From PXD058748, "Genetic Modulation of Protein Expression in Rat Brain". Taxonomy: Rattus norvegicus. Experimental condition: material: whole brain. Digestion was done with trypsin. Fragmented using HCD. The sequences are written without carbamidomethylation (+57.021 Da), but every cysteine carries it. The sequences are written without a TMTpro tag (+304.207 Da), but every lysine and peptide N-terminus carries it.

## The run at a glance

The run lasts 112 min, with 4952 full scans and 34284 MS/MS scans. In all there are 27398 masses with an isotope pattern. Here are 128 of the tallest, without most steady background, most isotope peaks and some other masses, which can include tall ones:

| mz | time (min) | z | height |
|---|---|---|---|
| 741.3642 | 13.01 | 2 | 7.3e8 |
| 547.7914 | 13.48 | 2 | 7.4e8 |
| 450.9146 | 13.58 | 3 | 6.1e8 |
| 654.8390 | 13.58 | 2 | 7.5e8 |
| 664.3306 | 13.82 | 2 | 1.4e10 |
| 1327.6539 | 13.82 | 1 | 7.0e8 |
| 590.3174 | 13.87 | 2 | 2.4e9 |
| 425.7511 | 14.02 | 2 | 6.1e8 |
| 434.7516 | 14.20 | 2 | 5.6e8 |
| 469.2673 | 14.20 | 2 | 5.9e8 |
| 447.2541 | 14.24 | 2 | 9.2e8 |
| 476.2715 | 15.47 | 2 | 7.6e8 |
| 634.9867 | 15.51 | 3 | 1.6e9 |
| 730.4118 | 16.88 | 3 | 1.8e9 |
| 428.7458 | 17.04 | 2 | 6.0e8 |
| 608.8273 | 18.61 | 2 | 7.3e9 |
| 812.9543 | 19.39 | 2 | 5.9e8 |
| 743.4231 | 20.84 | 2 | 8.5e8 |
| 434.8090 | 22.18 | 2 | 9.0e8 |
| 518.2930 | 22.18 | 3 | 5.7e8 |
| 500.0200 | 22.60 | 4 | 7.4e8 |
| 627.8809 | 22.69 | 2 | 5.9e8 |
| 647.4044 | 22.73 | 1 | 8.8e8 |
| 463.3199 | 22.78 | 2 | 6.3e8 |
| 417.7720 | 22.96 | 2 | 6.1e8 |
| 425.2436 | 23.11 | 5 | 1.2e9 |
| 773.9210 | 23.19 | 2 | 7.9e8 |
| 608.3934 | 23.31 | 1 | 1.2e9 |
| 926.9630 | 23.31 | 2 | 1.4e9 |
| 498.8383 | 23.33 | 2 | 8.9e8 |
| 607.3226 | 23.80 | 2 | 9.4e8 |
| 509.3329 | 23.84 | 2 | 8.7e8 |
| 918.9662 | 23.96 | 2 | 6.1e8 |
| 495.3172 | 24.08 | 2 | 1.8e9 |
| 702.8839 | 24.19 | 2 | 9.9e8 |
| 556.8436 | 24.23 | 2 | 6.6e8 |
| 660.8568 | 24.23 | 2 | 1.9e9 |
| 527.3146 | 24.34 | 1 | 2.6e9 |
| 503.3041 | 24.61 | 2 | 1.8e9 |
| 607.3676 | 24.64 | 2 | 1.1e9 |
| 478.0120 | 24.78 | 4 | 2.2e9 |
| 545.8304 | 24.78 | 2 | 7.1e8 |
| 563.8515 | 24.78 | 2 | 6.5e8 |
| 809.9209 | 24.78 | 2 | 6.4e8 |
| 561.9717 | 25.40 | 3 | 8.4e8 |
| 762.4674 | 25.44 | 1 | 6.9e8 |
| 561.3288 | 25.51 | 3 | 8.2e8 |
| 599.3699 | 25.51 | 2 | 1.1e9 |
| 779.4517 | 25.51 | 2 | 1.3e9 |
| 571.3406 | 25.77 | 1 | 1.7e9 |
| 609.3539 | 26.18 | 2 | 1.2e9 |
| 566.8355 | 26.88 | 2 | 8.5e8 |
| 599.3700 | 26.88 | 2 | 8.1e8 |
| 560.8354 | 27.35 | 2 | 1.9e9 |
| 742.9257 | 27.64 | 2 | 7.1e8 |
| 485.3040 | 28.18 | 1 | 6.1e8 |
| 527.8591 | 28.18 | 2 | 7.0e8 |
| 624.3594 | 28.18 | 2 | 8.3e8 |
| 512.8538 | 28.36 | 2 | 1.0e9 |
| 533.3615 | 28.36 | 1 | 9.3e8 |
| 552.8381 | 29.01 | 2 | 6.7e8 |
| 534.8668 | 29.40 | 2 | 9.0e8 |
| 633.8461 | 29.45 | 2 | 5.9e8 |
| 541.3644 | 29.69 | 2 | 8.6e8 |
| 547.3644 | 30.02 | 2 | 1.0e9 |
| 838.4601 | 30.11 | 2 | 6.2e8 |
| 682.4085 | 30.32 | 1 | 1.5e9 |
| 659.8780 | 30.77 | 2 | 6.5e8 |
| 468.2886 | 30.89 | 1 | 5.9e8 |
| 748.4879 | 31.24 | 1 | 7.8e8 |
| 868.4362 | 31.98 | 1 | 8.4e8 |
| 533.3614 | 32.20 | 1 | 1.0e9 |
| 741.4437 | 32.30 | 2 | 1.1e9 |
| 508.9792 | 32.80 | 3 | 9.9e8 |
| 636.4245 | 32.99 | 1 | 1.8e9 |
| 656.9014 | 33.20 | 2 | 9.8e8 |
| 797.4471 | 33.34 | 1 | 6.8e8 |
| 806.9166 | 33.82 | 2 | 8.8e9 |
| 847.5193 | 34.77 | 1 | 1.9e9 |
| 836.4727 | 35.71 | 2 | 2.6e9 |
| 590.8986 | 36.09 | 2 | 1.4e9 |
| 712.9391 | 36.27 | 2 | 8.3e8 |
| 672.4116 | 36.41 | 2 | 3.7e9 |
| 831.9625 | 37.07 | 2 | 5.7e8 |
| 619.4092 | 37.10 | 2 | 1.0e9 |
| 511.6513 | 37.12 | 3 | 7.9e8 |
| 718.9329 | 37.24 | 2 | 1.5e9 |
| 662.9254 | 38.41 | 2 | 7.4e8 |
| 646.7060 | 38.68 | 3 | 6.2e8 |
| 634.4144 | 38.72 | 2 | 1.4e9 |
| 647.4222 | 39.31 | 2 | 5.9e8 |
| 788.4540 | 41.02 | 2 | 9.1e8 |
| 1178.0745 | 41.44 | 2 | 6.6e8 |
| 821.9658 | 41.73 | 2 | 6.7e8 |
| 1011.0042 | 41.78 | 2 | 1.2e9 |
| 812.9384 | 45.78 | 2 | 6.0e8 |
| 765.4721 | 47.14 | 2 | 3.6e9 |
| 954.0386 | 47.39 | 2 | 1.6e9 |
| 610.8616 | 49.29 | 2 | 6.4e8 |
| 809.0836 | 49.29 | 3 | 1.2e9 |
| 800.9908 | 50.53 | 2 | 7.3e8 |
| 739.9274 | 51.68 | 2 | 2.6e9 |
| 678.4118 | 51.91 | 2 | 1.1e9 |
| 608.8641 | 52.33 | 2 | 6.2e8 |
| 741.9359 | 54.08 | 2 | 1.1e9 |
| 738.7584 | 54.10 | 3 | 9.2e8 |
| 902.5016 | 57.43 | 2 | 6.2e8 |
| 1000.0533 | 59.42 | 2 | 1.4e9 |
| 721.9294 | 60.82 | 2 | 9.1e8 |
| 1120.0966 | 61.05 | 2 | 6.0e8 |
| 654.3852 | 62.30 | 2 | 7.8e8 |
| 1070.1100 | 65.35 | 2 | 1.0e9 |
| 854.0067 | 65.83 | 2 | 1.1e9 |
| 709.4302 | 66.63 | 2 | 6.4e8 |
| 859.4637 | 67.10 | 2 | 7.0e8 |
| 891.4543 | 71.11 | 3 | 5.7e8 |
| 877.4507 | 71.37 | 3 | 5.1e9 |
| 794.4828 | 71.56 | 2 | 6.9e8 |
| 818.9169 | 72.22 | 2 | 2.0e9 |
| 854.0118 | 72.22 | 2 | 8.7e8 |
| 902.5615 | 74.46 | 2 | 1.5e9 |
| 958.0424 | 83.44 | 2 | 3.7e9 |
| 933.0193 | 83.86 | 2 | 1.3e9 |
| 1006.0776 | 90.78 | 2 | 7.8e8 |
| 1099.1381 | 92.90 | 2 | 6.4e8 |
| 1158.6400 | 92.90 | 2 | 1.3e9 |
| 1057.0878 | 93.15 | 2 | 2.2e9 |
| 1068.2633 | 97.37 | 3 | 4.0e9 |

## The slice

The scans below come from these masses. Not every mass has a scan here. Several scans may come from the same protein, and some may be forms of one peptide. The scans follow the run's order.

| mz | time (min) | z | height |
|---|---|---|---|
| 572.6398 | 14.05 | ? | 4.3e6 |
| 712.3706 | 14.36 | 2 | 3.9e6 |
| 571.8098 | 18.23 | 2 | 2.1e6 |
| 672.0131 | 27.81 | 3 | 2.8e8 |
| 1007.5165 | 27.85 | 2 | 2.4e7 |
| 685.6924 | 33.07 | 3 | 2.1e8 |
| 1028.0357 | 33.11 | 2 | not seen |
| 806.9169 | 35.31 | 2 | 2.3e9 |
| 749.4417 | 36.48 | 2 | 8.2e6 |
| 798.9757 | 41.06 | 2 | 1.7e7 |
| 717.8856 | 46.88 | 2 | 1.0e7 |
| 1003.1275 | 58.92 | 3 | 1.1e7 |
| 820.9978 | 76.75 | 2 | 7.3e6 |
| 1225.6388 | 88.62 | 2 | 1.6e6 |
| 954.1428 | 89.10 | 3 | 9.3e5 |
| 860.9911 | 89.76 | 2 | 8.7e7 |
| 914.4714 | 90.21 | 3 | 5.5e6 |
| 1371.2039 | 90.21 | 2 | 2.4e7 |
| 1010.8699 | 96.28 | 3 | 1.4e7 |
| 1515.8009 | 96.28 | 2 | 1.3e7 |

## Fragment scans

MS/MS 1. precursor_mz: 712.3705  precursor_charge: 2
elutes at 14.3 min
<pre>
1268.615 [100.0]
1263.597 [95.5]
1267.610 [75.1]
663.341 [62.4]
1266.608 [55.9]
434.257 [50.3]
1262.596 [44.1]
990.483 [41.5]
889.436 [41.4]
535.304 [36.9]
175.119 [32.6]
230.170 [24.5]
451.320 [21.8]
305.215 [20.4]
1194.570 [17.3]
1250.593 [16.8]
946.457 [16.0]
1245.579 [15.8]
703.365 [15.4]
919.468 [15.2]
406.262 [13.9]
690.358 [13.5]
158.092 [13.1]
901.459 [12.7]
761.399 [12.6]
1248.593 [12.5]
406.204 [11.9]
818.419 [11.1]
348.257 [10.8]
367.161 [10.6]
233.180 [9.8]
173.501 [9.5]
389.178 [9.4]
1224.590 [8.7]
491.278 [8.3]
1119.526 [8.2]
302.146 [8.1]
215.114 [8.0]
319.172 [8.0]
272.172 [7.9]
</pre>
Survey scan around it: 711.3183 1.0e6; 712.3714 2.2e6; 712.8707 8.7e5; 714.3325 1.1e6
Annotated peaks:
- 175.119: y1
- 319.172: y3
- 406.204: y4
- 663.341: y7
- 889.436: y9
- 990.483: y10
- 434.257: b1
- 535.304: b2
- 761.399: b4
- 818.419: b5
- 919.468: b6
- 158.092: y1-NH3
- 215.114: y2-NH3
- 302.146: y3-NH3
- 389.178: y4-NH3
- 901.459: b6-H2O
- 406.262: a1
- 703.365: prec-H2O++
- 305.215: whole tag
Potential peptides:
1. ETPEGTVSSGR (prob. 0.99)

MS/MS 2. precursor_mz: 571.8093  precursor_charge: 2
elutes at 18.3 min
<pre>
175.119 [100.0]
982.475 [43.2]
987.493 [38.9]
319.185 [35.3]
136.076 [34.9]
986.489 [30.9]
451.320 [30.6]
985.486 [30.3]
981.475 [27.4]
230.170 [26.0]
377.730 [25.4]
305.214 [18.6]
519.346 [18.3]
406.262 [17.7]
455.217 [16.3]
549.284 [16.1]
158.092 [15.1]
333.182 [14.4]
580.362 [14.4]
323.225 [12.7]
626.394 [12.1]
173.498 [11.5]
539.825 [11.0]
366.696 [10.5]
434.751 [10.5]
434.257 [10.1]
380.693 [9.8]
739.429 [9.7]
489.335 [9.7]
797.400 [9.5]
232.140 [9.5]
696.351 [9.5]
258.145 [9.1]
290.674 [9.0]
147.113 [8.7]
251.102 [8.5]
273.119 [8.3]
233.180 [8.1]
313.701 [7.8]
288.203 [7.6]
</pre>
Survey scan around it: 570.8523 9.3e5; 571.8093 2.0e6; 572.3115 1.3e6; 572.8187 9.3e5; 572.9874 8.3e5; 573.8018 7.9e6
Annotated peaks:
- 175.119: y1
- 406.262: b1
- 519.346: b2
- 739.429: b4
- 158.092: y1-NH3
- 273.119: y2-NH3
- 136.076: Y immonium
- 305.214: whole tag
Potential peptides:
1. TLYGNDR (prob. 0.95)

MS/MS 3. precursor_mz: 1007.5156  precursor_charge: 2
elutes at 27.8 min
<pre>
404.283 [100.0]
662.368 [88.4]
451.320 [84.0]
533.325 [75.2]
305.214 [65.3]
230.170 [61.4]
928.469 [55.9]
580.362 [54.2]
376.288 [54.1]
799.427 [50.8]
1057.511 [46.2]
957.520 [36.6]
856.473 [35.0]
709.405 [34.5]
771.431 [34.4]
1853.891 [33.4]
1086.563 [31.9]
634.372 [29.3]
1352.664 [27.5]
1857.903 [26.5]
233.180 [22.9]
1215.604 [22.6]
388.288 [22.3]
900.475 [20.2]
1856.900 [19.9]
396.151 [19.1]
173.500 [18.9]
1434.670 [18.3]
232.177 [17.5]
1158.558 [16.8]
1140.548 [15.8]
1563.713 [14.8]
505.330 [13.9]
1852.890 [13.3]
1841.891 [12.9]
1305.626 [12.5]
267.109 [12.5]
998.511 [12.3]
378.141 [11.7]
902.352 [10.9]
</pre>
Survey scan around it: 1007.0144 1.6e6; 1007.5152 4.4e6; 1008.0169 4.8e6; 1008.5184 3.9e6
Annotated peaks:
- 451.320: y1
- 580.362: y2
- 709.405: y3
- 856.473: y4
- 957.520: y5
- 1086.563: y6
- 1215.604: y7
- 1352.664: y8
- 404.283: b1
- 533.325: b2
- 662.368: b3
- 799.427: b4
- 928.469: b5
- 1057.511: b6
- 1158.558: b7
- 1305.626: b8
- 1434.670: b9
- 1563.713: b10
- 1140.548: b7-H2O
- 376.288: a1
- 505.330: a2
- 634.372: a3
- 771.431: a4
- 900.475: a5
- 998.511: prec-H2O++
- 267.109: int(EH)
- 378.141: int(EEH-H2O)
- 396.151: int(EEH)
- 305.214: whole tag
Potential peptides:
1. VEEHEETFEEK (prob. 0.99)

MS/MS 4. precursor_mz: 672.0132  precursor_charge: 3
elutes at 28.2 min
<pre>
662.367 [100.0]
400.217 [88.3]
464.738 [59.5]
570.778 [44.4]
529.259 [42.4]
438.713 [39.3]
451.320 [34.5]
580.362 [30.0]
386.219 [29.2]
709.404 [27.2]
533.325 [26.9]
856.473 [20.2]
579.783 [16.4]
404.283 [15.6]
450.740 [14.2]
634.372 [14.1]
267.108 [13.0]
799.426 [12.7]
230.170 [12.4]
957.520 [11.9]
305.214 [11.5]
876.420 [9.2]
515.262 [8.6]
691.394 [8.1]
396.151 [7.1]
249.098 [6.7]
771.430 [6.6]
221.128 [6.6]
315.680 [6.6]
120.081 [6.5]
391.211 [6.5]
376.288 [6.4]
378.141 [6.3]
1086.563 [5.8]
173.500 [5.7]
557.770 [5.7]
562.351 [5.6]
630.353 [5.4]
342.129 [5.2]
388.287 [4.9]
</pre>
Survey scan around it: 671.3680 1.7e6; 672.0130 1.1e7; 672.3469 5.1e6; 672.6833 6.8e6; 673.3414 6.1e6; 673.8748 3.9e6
The same neutral mass as scan 3, at another charge and at about the same time. Recurring here: scan 3's b3, b4, y1, y2, y3, y4, y5 and y6.
Annotated peaks:
- 451.320: y1
- 580.362: y2
- 709.404: y3
- 856.473: y4
- 957.520: y5
- 1086.563: y6
- 404.283: b1
- 533.325: b2
- 662.367: b3
- 799.426: b4
- 400.217: b4++
- 464.738: b5++
- 529.259: b6++
- 579.783: b7++
- 562.351: y2-H2O
- 691.394: y3-H2O
- 391.211: b4-H2O++
- 570.778: b7-H2O++
- 376.288: a1
- 634.372: a3
- 771.430: a4
- 249.098: int(EH-H2O)
- 267.108: int(EH)
- 378.141: int(EEH-H2O)
- 396.151: int(EEH)
- 120.081: F immonium
- 305.214: whole tag
Potential peptides:
1. VEEHEETFEEK (prob. 0.99)

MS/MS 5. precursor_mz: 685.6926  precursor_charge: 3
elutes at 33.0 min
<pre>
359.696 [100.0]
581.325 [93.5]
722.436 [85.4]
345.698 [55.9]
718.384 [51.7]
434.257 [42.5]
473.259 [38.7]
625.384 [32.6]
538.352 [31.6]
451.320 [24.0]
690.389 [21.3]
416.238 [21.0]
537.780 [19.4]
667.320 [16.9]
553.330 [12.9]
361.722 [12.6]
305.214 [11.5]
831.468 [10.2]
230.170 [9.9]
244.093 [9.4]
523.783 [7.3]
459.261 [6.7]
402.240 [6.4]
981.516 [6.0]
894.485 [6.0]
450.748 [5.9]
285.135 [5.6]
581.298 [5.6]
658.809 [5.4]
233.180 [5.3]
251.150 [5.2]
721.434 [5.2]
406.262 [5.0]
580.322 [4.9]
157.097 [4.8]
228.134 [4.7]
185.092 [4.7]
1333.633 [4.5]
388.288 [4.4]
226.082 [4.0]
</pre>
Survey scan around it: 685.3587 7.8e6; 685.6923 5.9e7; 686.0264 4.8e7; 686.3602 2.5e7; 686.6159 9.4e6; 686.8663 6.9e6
Annotated peaks:
- 451.320: y1
- 538.352: y2
- 625.384: y3
- 722.436: y4
- 361.722: y4++
- 894.485: y6
- 981.516: y7
- 434.257: b1
- 581.325: b2
- 718.384: b3
- 359.696: b3++
- 831.468: b4
- 416.238: b4++
- 473.259: b5++
- 537.780: b6++
- 581.298: b7++
- 1333.633: b9
- 667.320: b9++
- 658.809: b9-NH3++
- 406.262: a1
- 553.330: a2
- 690.389: a3
- 157.097: int(PS-CO)
- 185.092: int(PS)
- 226.082: int(NE-H2O)
- 228.134: int(LN)
- 244.093: int(NE)
- 251.150: int(HL)
- 285.135: int(FH)
- 305.214: whole tag
Potential peptides:
1. EFHLNESGDPSSK (prob. 0.99)

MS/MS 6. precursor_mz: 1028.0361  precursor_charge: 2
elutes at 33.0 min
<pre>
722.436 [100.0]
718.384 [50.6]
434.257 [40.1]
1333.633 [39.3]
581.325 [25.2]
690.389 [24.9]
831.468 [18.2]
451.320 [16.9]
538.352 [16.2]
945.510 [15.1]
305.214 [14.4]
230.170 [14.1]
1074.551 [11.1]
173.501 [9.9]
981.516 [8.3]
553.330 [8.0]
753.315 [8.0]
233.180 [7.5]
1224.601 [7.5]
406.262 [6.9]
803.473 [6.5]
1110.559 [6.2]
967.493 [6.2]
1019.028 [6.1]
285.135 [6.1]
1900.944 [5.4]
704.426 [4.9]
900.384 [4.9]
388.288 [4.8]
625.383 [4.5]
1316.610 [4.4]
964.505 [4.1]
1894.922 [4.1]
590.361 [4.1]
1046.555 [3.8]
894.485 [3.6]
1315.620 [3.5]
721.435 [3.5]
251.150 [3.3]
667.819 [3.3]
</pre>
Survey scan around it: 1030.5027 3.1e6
Same neutral mass as scan 5, at another charge and at about the same time. Recurring here: scan 5's b4, b9, y1, y2, y3, y4, y6 and y7.
Annotated peaks:
- 451.320: y1
- 538.352: y2
- 625.383: y3
- 722.436: y4
- 894.485: y6
- 981.516: y7
- 1110.559: y8
- 1224.601: y9
- 434.257: b1
- 581.325: b2
- 718.384: b3
- 831.468: b4
- 945.510: b5
- 1074.551: b6
- 1333.633: b9
- 704.426: y4-H2O
- 1315.620: b9-H2O
- 1316.610: b9-NH3
- 406.262: a1
- 553.330: a2
- 690.389: a3
- 803.473: a4
- 1046.555: a6
- 1019.028: prec-H2O++
- 251.150: int(HL)
- 285.135: int(FH)
- 305.214: whole tag
Potential peptides:
1. EFHLNESGDPSSK (prob. 0.99)

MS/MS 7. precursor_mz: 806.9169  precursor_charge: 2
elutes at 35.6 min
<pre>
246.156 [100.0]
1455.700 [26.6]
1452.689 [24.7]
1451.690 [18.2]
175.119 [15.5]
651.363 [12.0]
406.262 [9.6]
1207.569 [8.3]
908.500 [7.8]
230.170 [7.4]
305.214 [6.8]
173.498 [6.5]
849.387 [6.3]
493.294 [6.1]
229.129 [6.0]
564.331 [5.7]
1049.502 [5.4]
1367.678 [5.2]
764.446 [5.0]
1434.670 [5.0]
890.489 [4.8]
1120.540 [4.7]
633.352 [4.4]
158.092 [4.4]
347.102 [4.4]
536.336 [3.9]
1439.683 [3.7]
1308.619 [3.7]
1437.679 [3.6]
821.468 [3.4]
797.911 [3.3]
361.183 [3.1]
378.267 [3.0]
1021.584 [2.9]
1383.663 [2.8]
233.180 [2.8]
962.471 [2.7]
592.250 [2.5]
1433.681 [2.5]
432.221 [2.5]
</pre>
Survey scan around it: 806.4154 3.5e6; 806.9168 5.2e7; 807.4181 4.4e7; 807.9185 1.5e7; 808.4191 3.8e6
Annotated peaks:
- 175.119: y1
- 246.156: y2
- 361.183: y3
- 432.221: y4
- 592.250: y5
- 849.387: y8
- 962.471: y9
- 1049.502: y10
- 1120.540: y11
- 1207.569: y12
- 406.262: b1
- 493.294: b2
- 564.331: b3
- 651.363: b4
- 764.446: b5
- 821.468: b6
- 908.500: b7
- 1021.584: b8
- 1367.678: b11
- 158.092: y1-NH3
- 229.129: y2-NH3
- 633.352: b4-H2O
- 890.489: b7-H2O
- 378.267: a1
- 536.336: a3
- 797.911: prec-H2O++
- 347.102: int(CAD)
- 305.214: whole tag
Potential peptides:
1. TSASIGSLCADAR (prob. 0.99)

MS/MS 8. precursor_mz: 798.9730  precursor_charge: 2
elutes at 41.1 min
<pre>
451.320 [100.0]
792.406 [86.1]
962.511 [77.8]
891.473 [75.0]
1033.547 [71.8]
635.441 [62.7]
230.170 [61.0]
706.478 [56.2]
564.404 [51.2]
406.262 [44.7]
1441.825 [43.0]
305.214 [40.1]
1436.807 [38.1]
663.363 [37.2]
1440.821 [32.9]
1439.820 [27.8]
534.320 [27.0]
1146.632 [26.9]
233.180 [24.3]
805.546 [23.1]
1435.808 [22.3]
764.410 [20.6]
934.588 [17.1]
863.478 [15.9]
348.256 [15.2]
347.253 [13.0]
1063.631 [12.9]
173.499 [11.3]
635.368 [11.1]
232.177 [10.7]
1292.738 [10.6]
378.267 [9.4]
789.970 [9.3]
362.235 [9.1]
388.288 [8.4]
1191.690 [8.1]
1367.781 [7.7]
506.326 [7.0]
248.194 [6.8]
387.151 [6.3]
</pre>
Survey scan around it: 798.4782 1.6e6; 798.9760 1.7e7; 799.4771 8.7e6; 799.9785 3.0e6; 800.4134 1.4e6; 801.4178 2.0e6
Annotated peaks:
- 451.320: y1
- 564.404: y2
- 635.441: y3
- 706.478: y4
- 805.546: y5
- 934.588: y6
- 1063.631: y7
- 1191.690: y8
- 406.262: b1
- 534.320: b2
- 663.363: b3
- 792.406: b4
- 891.473: b5
- 962.511: b6
- 1033.547: b7
- 1146.632: b8
- 378.267: a1
- 506.326: a2
- 635.368: a3
- 764.410: a4
- 863.478: a5
- 789.970: prec-H2O++
- 387.151: int(QEE)
- 305.214: whole tag
Potential peptides:
1. TQEEVAALK (prob. 0.99)

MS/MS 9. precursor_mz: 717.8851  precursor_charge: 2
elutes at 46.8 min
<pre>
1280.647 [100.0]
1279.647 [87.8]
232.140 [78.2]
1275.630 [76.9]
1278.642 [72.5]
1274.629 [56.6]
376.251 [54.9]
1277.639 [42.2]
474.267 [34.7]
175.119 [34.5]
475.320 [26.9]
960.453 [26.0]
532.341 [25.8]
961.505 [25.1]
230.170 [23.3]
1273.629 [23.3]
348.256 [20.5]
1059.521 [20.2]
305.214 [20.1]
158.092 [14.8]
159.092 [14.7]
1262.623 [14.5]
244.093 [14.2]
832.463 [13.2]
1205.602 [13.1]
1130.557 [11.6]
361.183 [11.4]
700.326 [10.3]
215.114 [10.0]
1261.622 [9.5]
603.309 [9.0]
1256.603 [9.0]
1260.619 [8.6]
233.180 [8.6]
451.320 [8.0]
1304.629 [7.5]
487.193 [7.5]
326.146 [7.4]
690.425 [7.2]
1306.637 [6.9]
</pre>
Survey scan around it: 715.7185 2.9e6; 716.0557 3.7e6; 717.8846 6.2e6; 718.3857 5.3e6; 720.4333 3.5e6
Annotated peaks:
- 175.119: y1
- 232.140: y2
- 361.183: y3
- 474.267: y4
- 603.309: y5
- 960.453: y8
- 1059.521: y9
- 376.251: b1
- 475.320: b2
- 532.341: b3
- 832.463: b5
- 961.505: b6
- 158.092: y1-NH3
- 215.114: y2-NH3
- 700.326: y6-NH3
- 348.256: a1
- 244.093: int(NE)
- 487.193: int(GWNE)
- 159.092: W immonium
- 305.214: whole tag
Potential peptides:
1. AVGWNELEGR (prob. 0.99)

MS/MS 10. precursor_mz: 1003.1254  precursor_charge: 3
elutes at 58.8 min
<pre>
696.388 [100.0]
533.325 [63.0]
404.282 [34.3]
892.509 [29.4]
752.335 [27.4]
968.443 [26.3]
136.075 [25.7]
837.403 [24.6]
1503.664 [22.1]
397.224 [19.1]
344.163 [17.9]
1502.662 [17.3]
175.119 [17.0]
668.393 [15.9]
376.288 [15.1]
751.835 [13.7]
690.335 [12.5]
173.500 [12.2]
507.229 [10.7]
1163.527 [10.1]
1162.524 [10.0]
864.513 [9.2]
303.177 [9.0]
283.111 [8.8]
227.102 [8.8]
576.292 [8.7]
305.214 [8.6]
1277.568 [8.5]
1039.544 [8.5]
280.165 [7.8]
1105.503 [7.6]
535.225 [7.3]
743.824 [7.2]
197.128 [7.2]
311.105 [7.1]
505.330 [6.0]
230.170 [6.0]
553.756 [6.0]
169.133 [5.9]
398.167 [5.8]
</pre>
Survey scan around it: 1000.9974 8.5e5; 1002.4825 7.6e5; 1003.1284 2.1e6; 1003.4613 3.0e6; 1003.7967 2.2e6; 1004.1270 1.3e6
Annotated peaks:
- 175.119: y1
- 303.177: y2
- 576.292: y4
- 690.335: y5
- 837.403: y6
- 968.443: y7
- 1105.503: y8
- 1162.524: y9
- 1502.662: y12
- 751.835: y12++
- 404.282: b1
- 533.325: b2
- 696.388: b3
- 892.509: b5
- 1039.544: b6
- 376.288: a1
- 505.330: a2
- 668.393: a3
- 864.513: a5
- 169.133: int(PV-CO)
- 197.128: int(PV)
- 227.102: int(PE)
- 283.111: int(M[Oxidation]Y-CO)
- 311.105: int(M[Oxidation]Y)
- 344.163: int(PVM[Oxidation])
- 398.167: int(PENG)
- 507.229: int(YPVM[Oxidation])
- 535.225: int(PENGH)
- 136.075: Y immonium
- 305.214: whole tag
- 1163.527: y9 iso1
- 1503.664: y12 iso1
Potential peptides:
1. VEYPVM[Oxidation]YSTDPENGHMFNCIQR (prob. 0.99)

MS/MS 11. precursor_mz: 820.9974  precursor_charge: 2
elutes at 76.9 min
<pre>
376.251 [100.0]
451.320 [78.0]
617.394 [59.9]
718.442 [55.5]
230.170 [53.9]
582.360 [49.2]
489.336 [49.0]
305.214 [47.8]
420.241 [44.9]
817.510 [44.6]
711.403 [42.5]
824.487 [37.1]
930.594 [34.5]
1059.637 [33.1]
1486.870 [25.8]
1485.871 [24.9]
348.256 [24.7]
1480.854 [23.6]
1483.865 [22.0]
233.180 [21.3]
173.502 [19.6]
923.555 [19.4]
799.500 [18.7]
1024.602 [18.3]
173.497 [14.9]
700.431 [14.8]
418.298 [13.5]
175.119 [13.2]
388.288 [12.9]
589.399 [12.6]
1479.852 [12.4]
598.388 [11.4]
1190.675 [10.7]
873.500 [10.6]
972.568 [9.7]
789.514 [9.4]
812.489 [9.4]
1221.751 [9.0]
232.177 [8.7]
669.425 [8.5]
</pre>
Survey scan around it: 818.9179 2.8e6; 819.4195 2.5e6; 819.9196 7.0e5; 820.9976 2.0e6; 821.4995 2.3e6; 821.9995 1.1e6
Annotated peaks:
- 451.320: y1
- 582.360: y2
- 711.403: y3
- 824.487: y4
- 923.555: y5
- 1024.602: y6
- 376.251: b1
- 489.336: b2
- 617.394: b3
- 718.442: b4
- 817.510: b5
- 930.594: b6
- 1059.637: b7
- 1190.675: b8
- 700.431: b4-H2O
- 799.500: b5-H2O
- 348.256: a1
- 589.399: a3
- 789.514: a5
- 812.489: prec-NH3++
- 305.214: whole tag
Potential peptides:
1. ALQTVIEMK (prob. 0.99)

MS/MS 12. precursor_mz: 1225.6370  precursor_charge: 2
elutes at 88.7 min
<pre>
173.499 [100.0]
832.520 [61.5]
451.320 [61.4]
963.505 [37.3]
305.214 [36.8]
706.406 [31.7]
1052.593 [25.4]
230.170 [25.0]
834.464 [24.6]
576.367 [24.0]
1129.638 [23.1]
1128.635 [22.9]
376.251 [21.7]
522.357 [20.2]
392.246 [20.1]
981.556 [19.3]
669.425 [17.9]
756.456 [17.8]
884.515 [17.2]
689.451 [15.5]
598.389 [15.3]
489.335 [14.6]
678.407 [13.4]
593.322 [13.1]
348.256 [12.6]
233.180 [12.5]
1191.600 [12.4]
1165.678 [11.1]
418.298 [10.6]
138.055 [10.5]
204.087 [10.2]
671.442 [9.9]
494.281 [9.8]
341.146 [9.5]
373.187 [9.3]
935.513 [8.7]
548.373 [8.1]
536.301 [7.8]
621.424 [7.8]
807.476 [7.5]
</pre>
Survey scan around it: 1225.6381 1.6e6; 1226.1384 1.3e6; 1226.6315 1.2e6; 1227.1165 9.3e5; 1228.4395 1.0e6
Annotated peaks:
- 451.320: y1
- 598.389: y2
- 669.425: y3
- 756.456: y4
- 884.515: y6
- 1128.635: y8
- 392.246: b1
- 536.301: b3
- 593.322: b4
- 706.406: b5
- 834.464: b6
- 963.505: b7
- 1191.600: b9
- 678.407: a5
- 935.513: a7
- 373.187: int(PFGA)
- 305.214: whole tag
- 1129.638: y8 iso1
Potential peptides:
1. SGSGLQEPMMPFGASAFK (prob. 0.99)

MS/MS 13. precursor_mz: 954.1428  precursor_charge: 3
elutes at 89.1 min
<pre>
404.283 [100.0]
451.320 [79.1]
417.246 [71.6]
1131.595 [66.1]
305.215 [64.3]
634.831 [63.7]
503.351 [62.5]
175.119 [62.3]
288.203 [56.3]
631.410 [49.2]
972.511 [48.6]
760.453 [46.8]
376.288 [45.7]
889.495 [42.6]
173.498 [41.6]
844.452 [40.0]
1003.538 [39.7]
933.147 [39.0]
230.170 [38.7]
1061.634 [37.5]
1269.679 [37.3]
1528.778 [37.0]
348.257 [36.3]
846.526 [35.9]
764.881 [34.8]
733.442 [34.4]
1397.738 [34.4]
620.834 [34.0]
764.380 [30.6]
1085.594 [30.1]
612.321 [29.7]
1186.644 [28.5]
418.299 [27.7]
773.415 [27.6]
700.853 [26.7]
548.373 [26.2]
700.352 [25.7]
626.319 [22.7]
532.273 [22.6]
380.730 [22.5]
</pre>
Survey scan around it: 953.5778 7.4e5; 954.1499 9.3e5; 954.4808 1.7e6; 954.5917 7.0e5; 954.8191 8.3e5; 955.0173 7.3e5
Annotated peaks:
- 175.119: y1
- 288.203: y2
- 417.246: y3
- 532.273: y4
- 773.415: y6
- 844.452: y7
- 972.511: y8
- 1085.594: y9
- 1186.644: y10
- 404.283: b1
- 503.351: b2
- 631.410: b3
- 760.453: b4
- 889.495: b5
- 1003.538: b6
- 1131.595: b7
- 634.831: b8++
- 700.352: b9++
- 764.380: b10++
- 1269.679: y11-CH4SO
- 1397.738: y12-CH4SO
- 1528.778: y13-CH4SO
- 626.319: b8-NH3++
- 376.288: a1
- 305.215: whole tag
- 700.853: b9++ iso1
- 764.881: b10++ iso1
Potential peptides:
1. VVQEENQHMQM[Oxidation]TIQALQDELR (prob. 0.99)

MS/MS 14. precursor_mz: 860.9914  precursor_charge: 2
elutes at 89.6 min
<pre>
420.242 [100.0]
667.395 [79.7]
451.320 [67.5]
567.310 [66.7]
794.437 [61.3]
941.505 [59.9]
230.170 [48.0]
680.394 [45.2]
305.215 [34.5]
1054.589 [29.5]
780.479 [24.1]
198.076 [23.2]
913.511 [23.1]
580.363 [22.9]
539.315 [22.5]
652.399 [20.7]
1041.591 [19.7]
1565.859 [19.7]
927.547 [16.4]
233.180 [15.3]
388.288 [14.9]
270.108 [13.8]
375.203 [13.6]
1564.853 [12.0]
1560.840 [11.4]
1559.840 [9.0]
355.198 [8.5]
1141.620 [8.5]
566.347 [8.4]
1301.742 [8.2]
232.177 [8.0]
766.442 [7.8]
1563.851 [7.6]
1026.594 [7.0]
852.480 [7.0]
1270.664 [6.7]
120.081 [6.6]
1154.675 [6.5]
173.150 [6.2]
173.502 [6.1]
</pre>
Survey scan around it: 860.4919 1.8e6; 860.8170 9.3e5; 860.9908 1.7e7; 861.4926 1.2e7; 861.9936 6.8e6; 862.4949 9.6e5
Annotated peaks:
- 451.320: y1
- 580.363: y2
- 667.395: y3
- 780.479: y4
- 927.547: y5
- 1041.591: y6
- 1154.675: y7
- 1301.742: y8
- 420.242: b1
- 567.310: b2
- 680.394: b3
- 794.437: b4
- 941.505: b5
- 1054.589: b6
- 1141.620: b7
- 1270.664: b8
- 539.315: a2
- 652.399: a3
- 766.442: a4
- 913.511: a5
- 1026.594: a6
- 852.480: prec-NH3++
- 375.203: int(FIN)
- 120.081: F immonium
- 305.215: whole tag
Potential peptides:
1. DFINFISEK (prob. 0.99)

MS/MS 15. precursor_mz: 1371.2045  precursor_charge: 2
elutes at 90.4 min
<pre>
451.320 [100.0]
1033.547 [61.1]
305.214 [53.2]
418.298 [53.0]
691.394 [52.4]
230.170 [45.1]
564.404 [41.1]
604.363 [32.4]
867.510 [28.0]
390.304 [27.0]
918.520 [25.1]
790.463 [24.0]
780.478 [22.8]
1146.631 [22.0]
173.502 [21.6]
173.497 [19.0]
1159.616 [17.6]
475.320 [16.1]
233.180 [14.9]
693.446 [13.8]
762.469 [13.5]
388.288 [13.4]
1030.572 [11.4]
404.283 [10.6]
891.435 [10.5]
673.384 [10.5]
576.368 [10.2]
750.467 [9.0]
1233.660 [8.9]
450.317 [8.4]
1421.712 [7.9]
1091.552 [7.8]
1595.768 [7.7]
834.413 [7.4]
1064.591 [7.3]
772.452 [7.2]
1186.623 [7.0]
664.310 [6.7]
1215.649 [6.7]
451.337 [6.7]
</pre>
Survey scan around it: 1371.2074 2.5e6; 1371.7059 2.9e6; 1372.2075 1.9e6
Annotated peaks:
- 451.320: y1
- 564.404: y2
- 693.446: y3
- 780.478: y4
- 867.510: y5
- 1030.572: y6
- 1159.616: y7
- 1421.712: y9
- 1595.768: y11
- 418.298: b1
- 475.320: b2
- 604.363: b3
- 691.394: b4
- 790.463: b5
- 918.520: b6
- 1033.547: b7
- 1146.631: b8
- 1233.660: b9
- 762.469: y4-H2O
- 673.384: b4-H2O
- 772.452: b5-H2O
- 1215.649: b9-H2O
- 390.304: a1
- 576.368: a3
- 305.214: whole tag
Potential peptides:
1. LGESVQDLSSFDEYSSELK (prob. 0.99)

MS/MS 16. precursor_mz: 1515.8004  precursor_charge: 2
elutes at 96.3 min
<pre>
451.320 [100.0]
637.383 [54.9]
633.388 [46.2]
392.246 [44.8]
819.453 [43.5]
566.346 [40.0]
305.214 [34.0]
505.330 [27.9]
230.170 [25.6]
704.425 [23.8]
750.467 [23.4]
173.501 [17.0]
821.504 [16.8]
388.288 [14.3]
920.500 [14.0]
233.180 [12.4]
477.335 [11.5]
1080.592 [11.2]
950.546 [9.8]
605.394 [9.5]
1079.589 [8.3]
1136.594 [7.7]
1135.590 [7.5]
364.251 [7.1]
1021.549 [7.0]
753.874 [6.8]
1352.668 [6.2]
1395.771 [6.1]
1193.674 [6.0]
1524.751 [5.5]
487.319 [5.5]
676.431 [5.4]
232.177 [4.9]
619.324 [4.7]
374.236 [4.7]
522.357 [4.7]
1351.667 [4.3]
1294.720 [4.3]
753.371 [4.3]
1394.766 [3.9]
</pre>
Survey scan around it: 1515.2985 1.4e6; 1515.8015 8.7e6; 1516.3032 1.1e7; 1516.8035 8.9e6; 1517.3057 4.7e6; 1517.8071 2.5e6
Annotated peaks:
- 451.320: y1
- 566.346: y2
- 637.383: y3
- 750.467: y4
- 821.504: y5
- 950.546: y6
- 1079.589: y7
- 1394.766: y10
- 392.246: b1
- 505.330: b2
- 633.388: b3
- 704.425: b4
- 819.453: b5
- 920.500: b6
- 1021.549: b7
- 1135.590: b8
- 1351.667: b10
- 487.319: b2-H2O
- 364.251: a1
- 477.335: a2
- 605.394: a3
- 676.431: a4
- 305.214: whole tag
- 1080.592: y7 iso1
- 1136.594: b8 iso1
- 1352.668: b10 iso1
- 1395.771: y10 iso1
Potential peptides:
1. SLQADTTNTDTALTTLEEALADK (prob. 0.99)

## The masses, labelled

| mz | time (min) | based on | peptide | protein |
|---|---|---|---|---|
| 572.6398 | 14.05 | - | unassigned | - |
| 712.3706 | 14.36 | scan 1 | ETPEGTVSSGR | Myo9a |
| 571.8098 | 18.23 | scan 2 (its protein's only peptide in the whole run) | TLYGNDR | Grik3 (rests on one peptide) |
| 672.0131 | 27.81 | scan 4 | VEEHEETFEEK | Nefm |
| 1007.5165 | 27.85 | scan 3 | VEEHEETFEEK | Nefm |
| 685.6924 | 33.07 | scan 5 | EFHLNESGDPSSK | Set |
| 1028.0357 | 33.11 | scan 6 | EFHLNESGDPSSK | Set |
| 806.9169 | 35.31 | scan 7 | TSASIGSLCADAR | Plp1 |
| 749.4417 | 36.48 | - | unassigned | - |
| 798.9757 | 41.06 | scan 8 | TQEEVAALK | Erc1 |
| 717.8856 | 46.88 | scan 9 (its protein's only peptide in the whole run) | AVGWNELEGR | Pcbd1 (rests on one peptide) |
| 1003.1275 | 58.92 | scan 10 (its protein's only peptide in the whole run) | VEYPVM[Oxidation]YSTDPENGHMFNCIQR | Mgst3 (rests on one peptide) |
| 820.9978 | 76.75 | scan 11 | ALQTVIEMK | Erc1 (or a close relative) |
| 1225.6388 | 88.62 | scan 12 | SGSGLQEPMMPFGASAFK | Pak5 |
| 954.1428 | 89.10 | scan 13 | VVQEENQHMQM[Oxidation]TIQALQDELR | Erc1 |
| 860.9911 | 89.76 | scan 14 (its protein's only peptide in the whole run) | DFINFISEK | Tmx1 (rests on one peptide) |
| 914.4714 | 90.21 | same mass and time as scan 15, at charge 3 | LGESVQDLSSFDEYSSELK | Atp6v1h |
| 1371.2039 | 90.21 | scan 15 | LGESVQDLSSFDEYSSELK | Atp6v1h |
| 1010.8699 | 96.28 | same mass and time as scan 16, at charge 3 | SLQADTTNTDTALTTLEEALADK | Erc1 |
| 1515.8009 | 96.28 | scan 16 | SLQADTTNTDTALTTLEEALADK | Erc1 |

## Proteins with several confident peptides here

- Scans 8, 11, 13 and 16: 4 peptides of ELKS/Rab6-interacting/CAST family member 1 (Erc1, Q811U3). These scans cover residues 217-237, 379-387, 575-597 and 886-894 of its 948 residues. 1 of the peptides could also come from a close relative.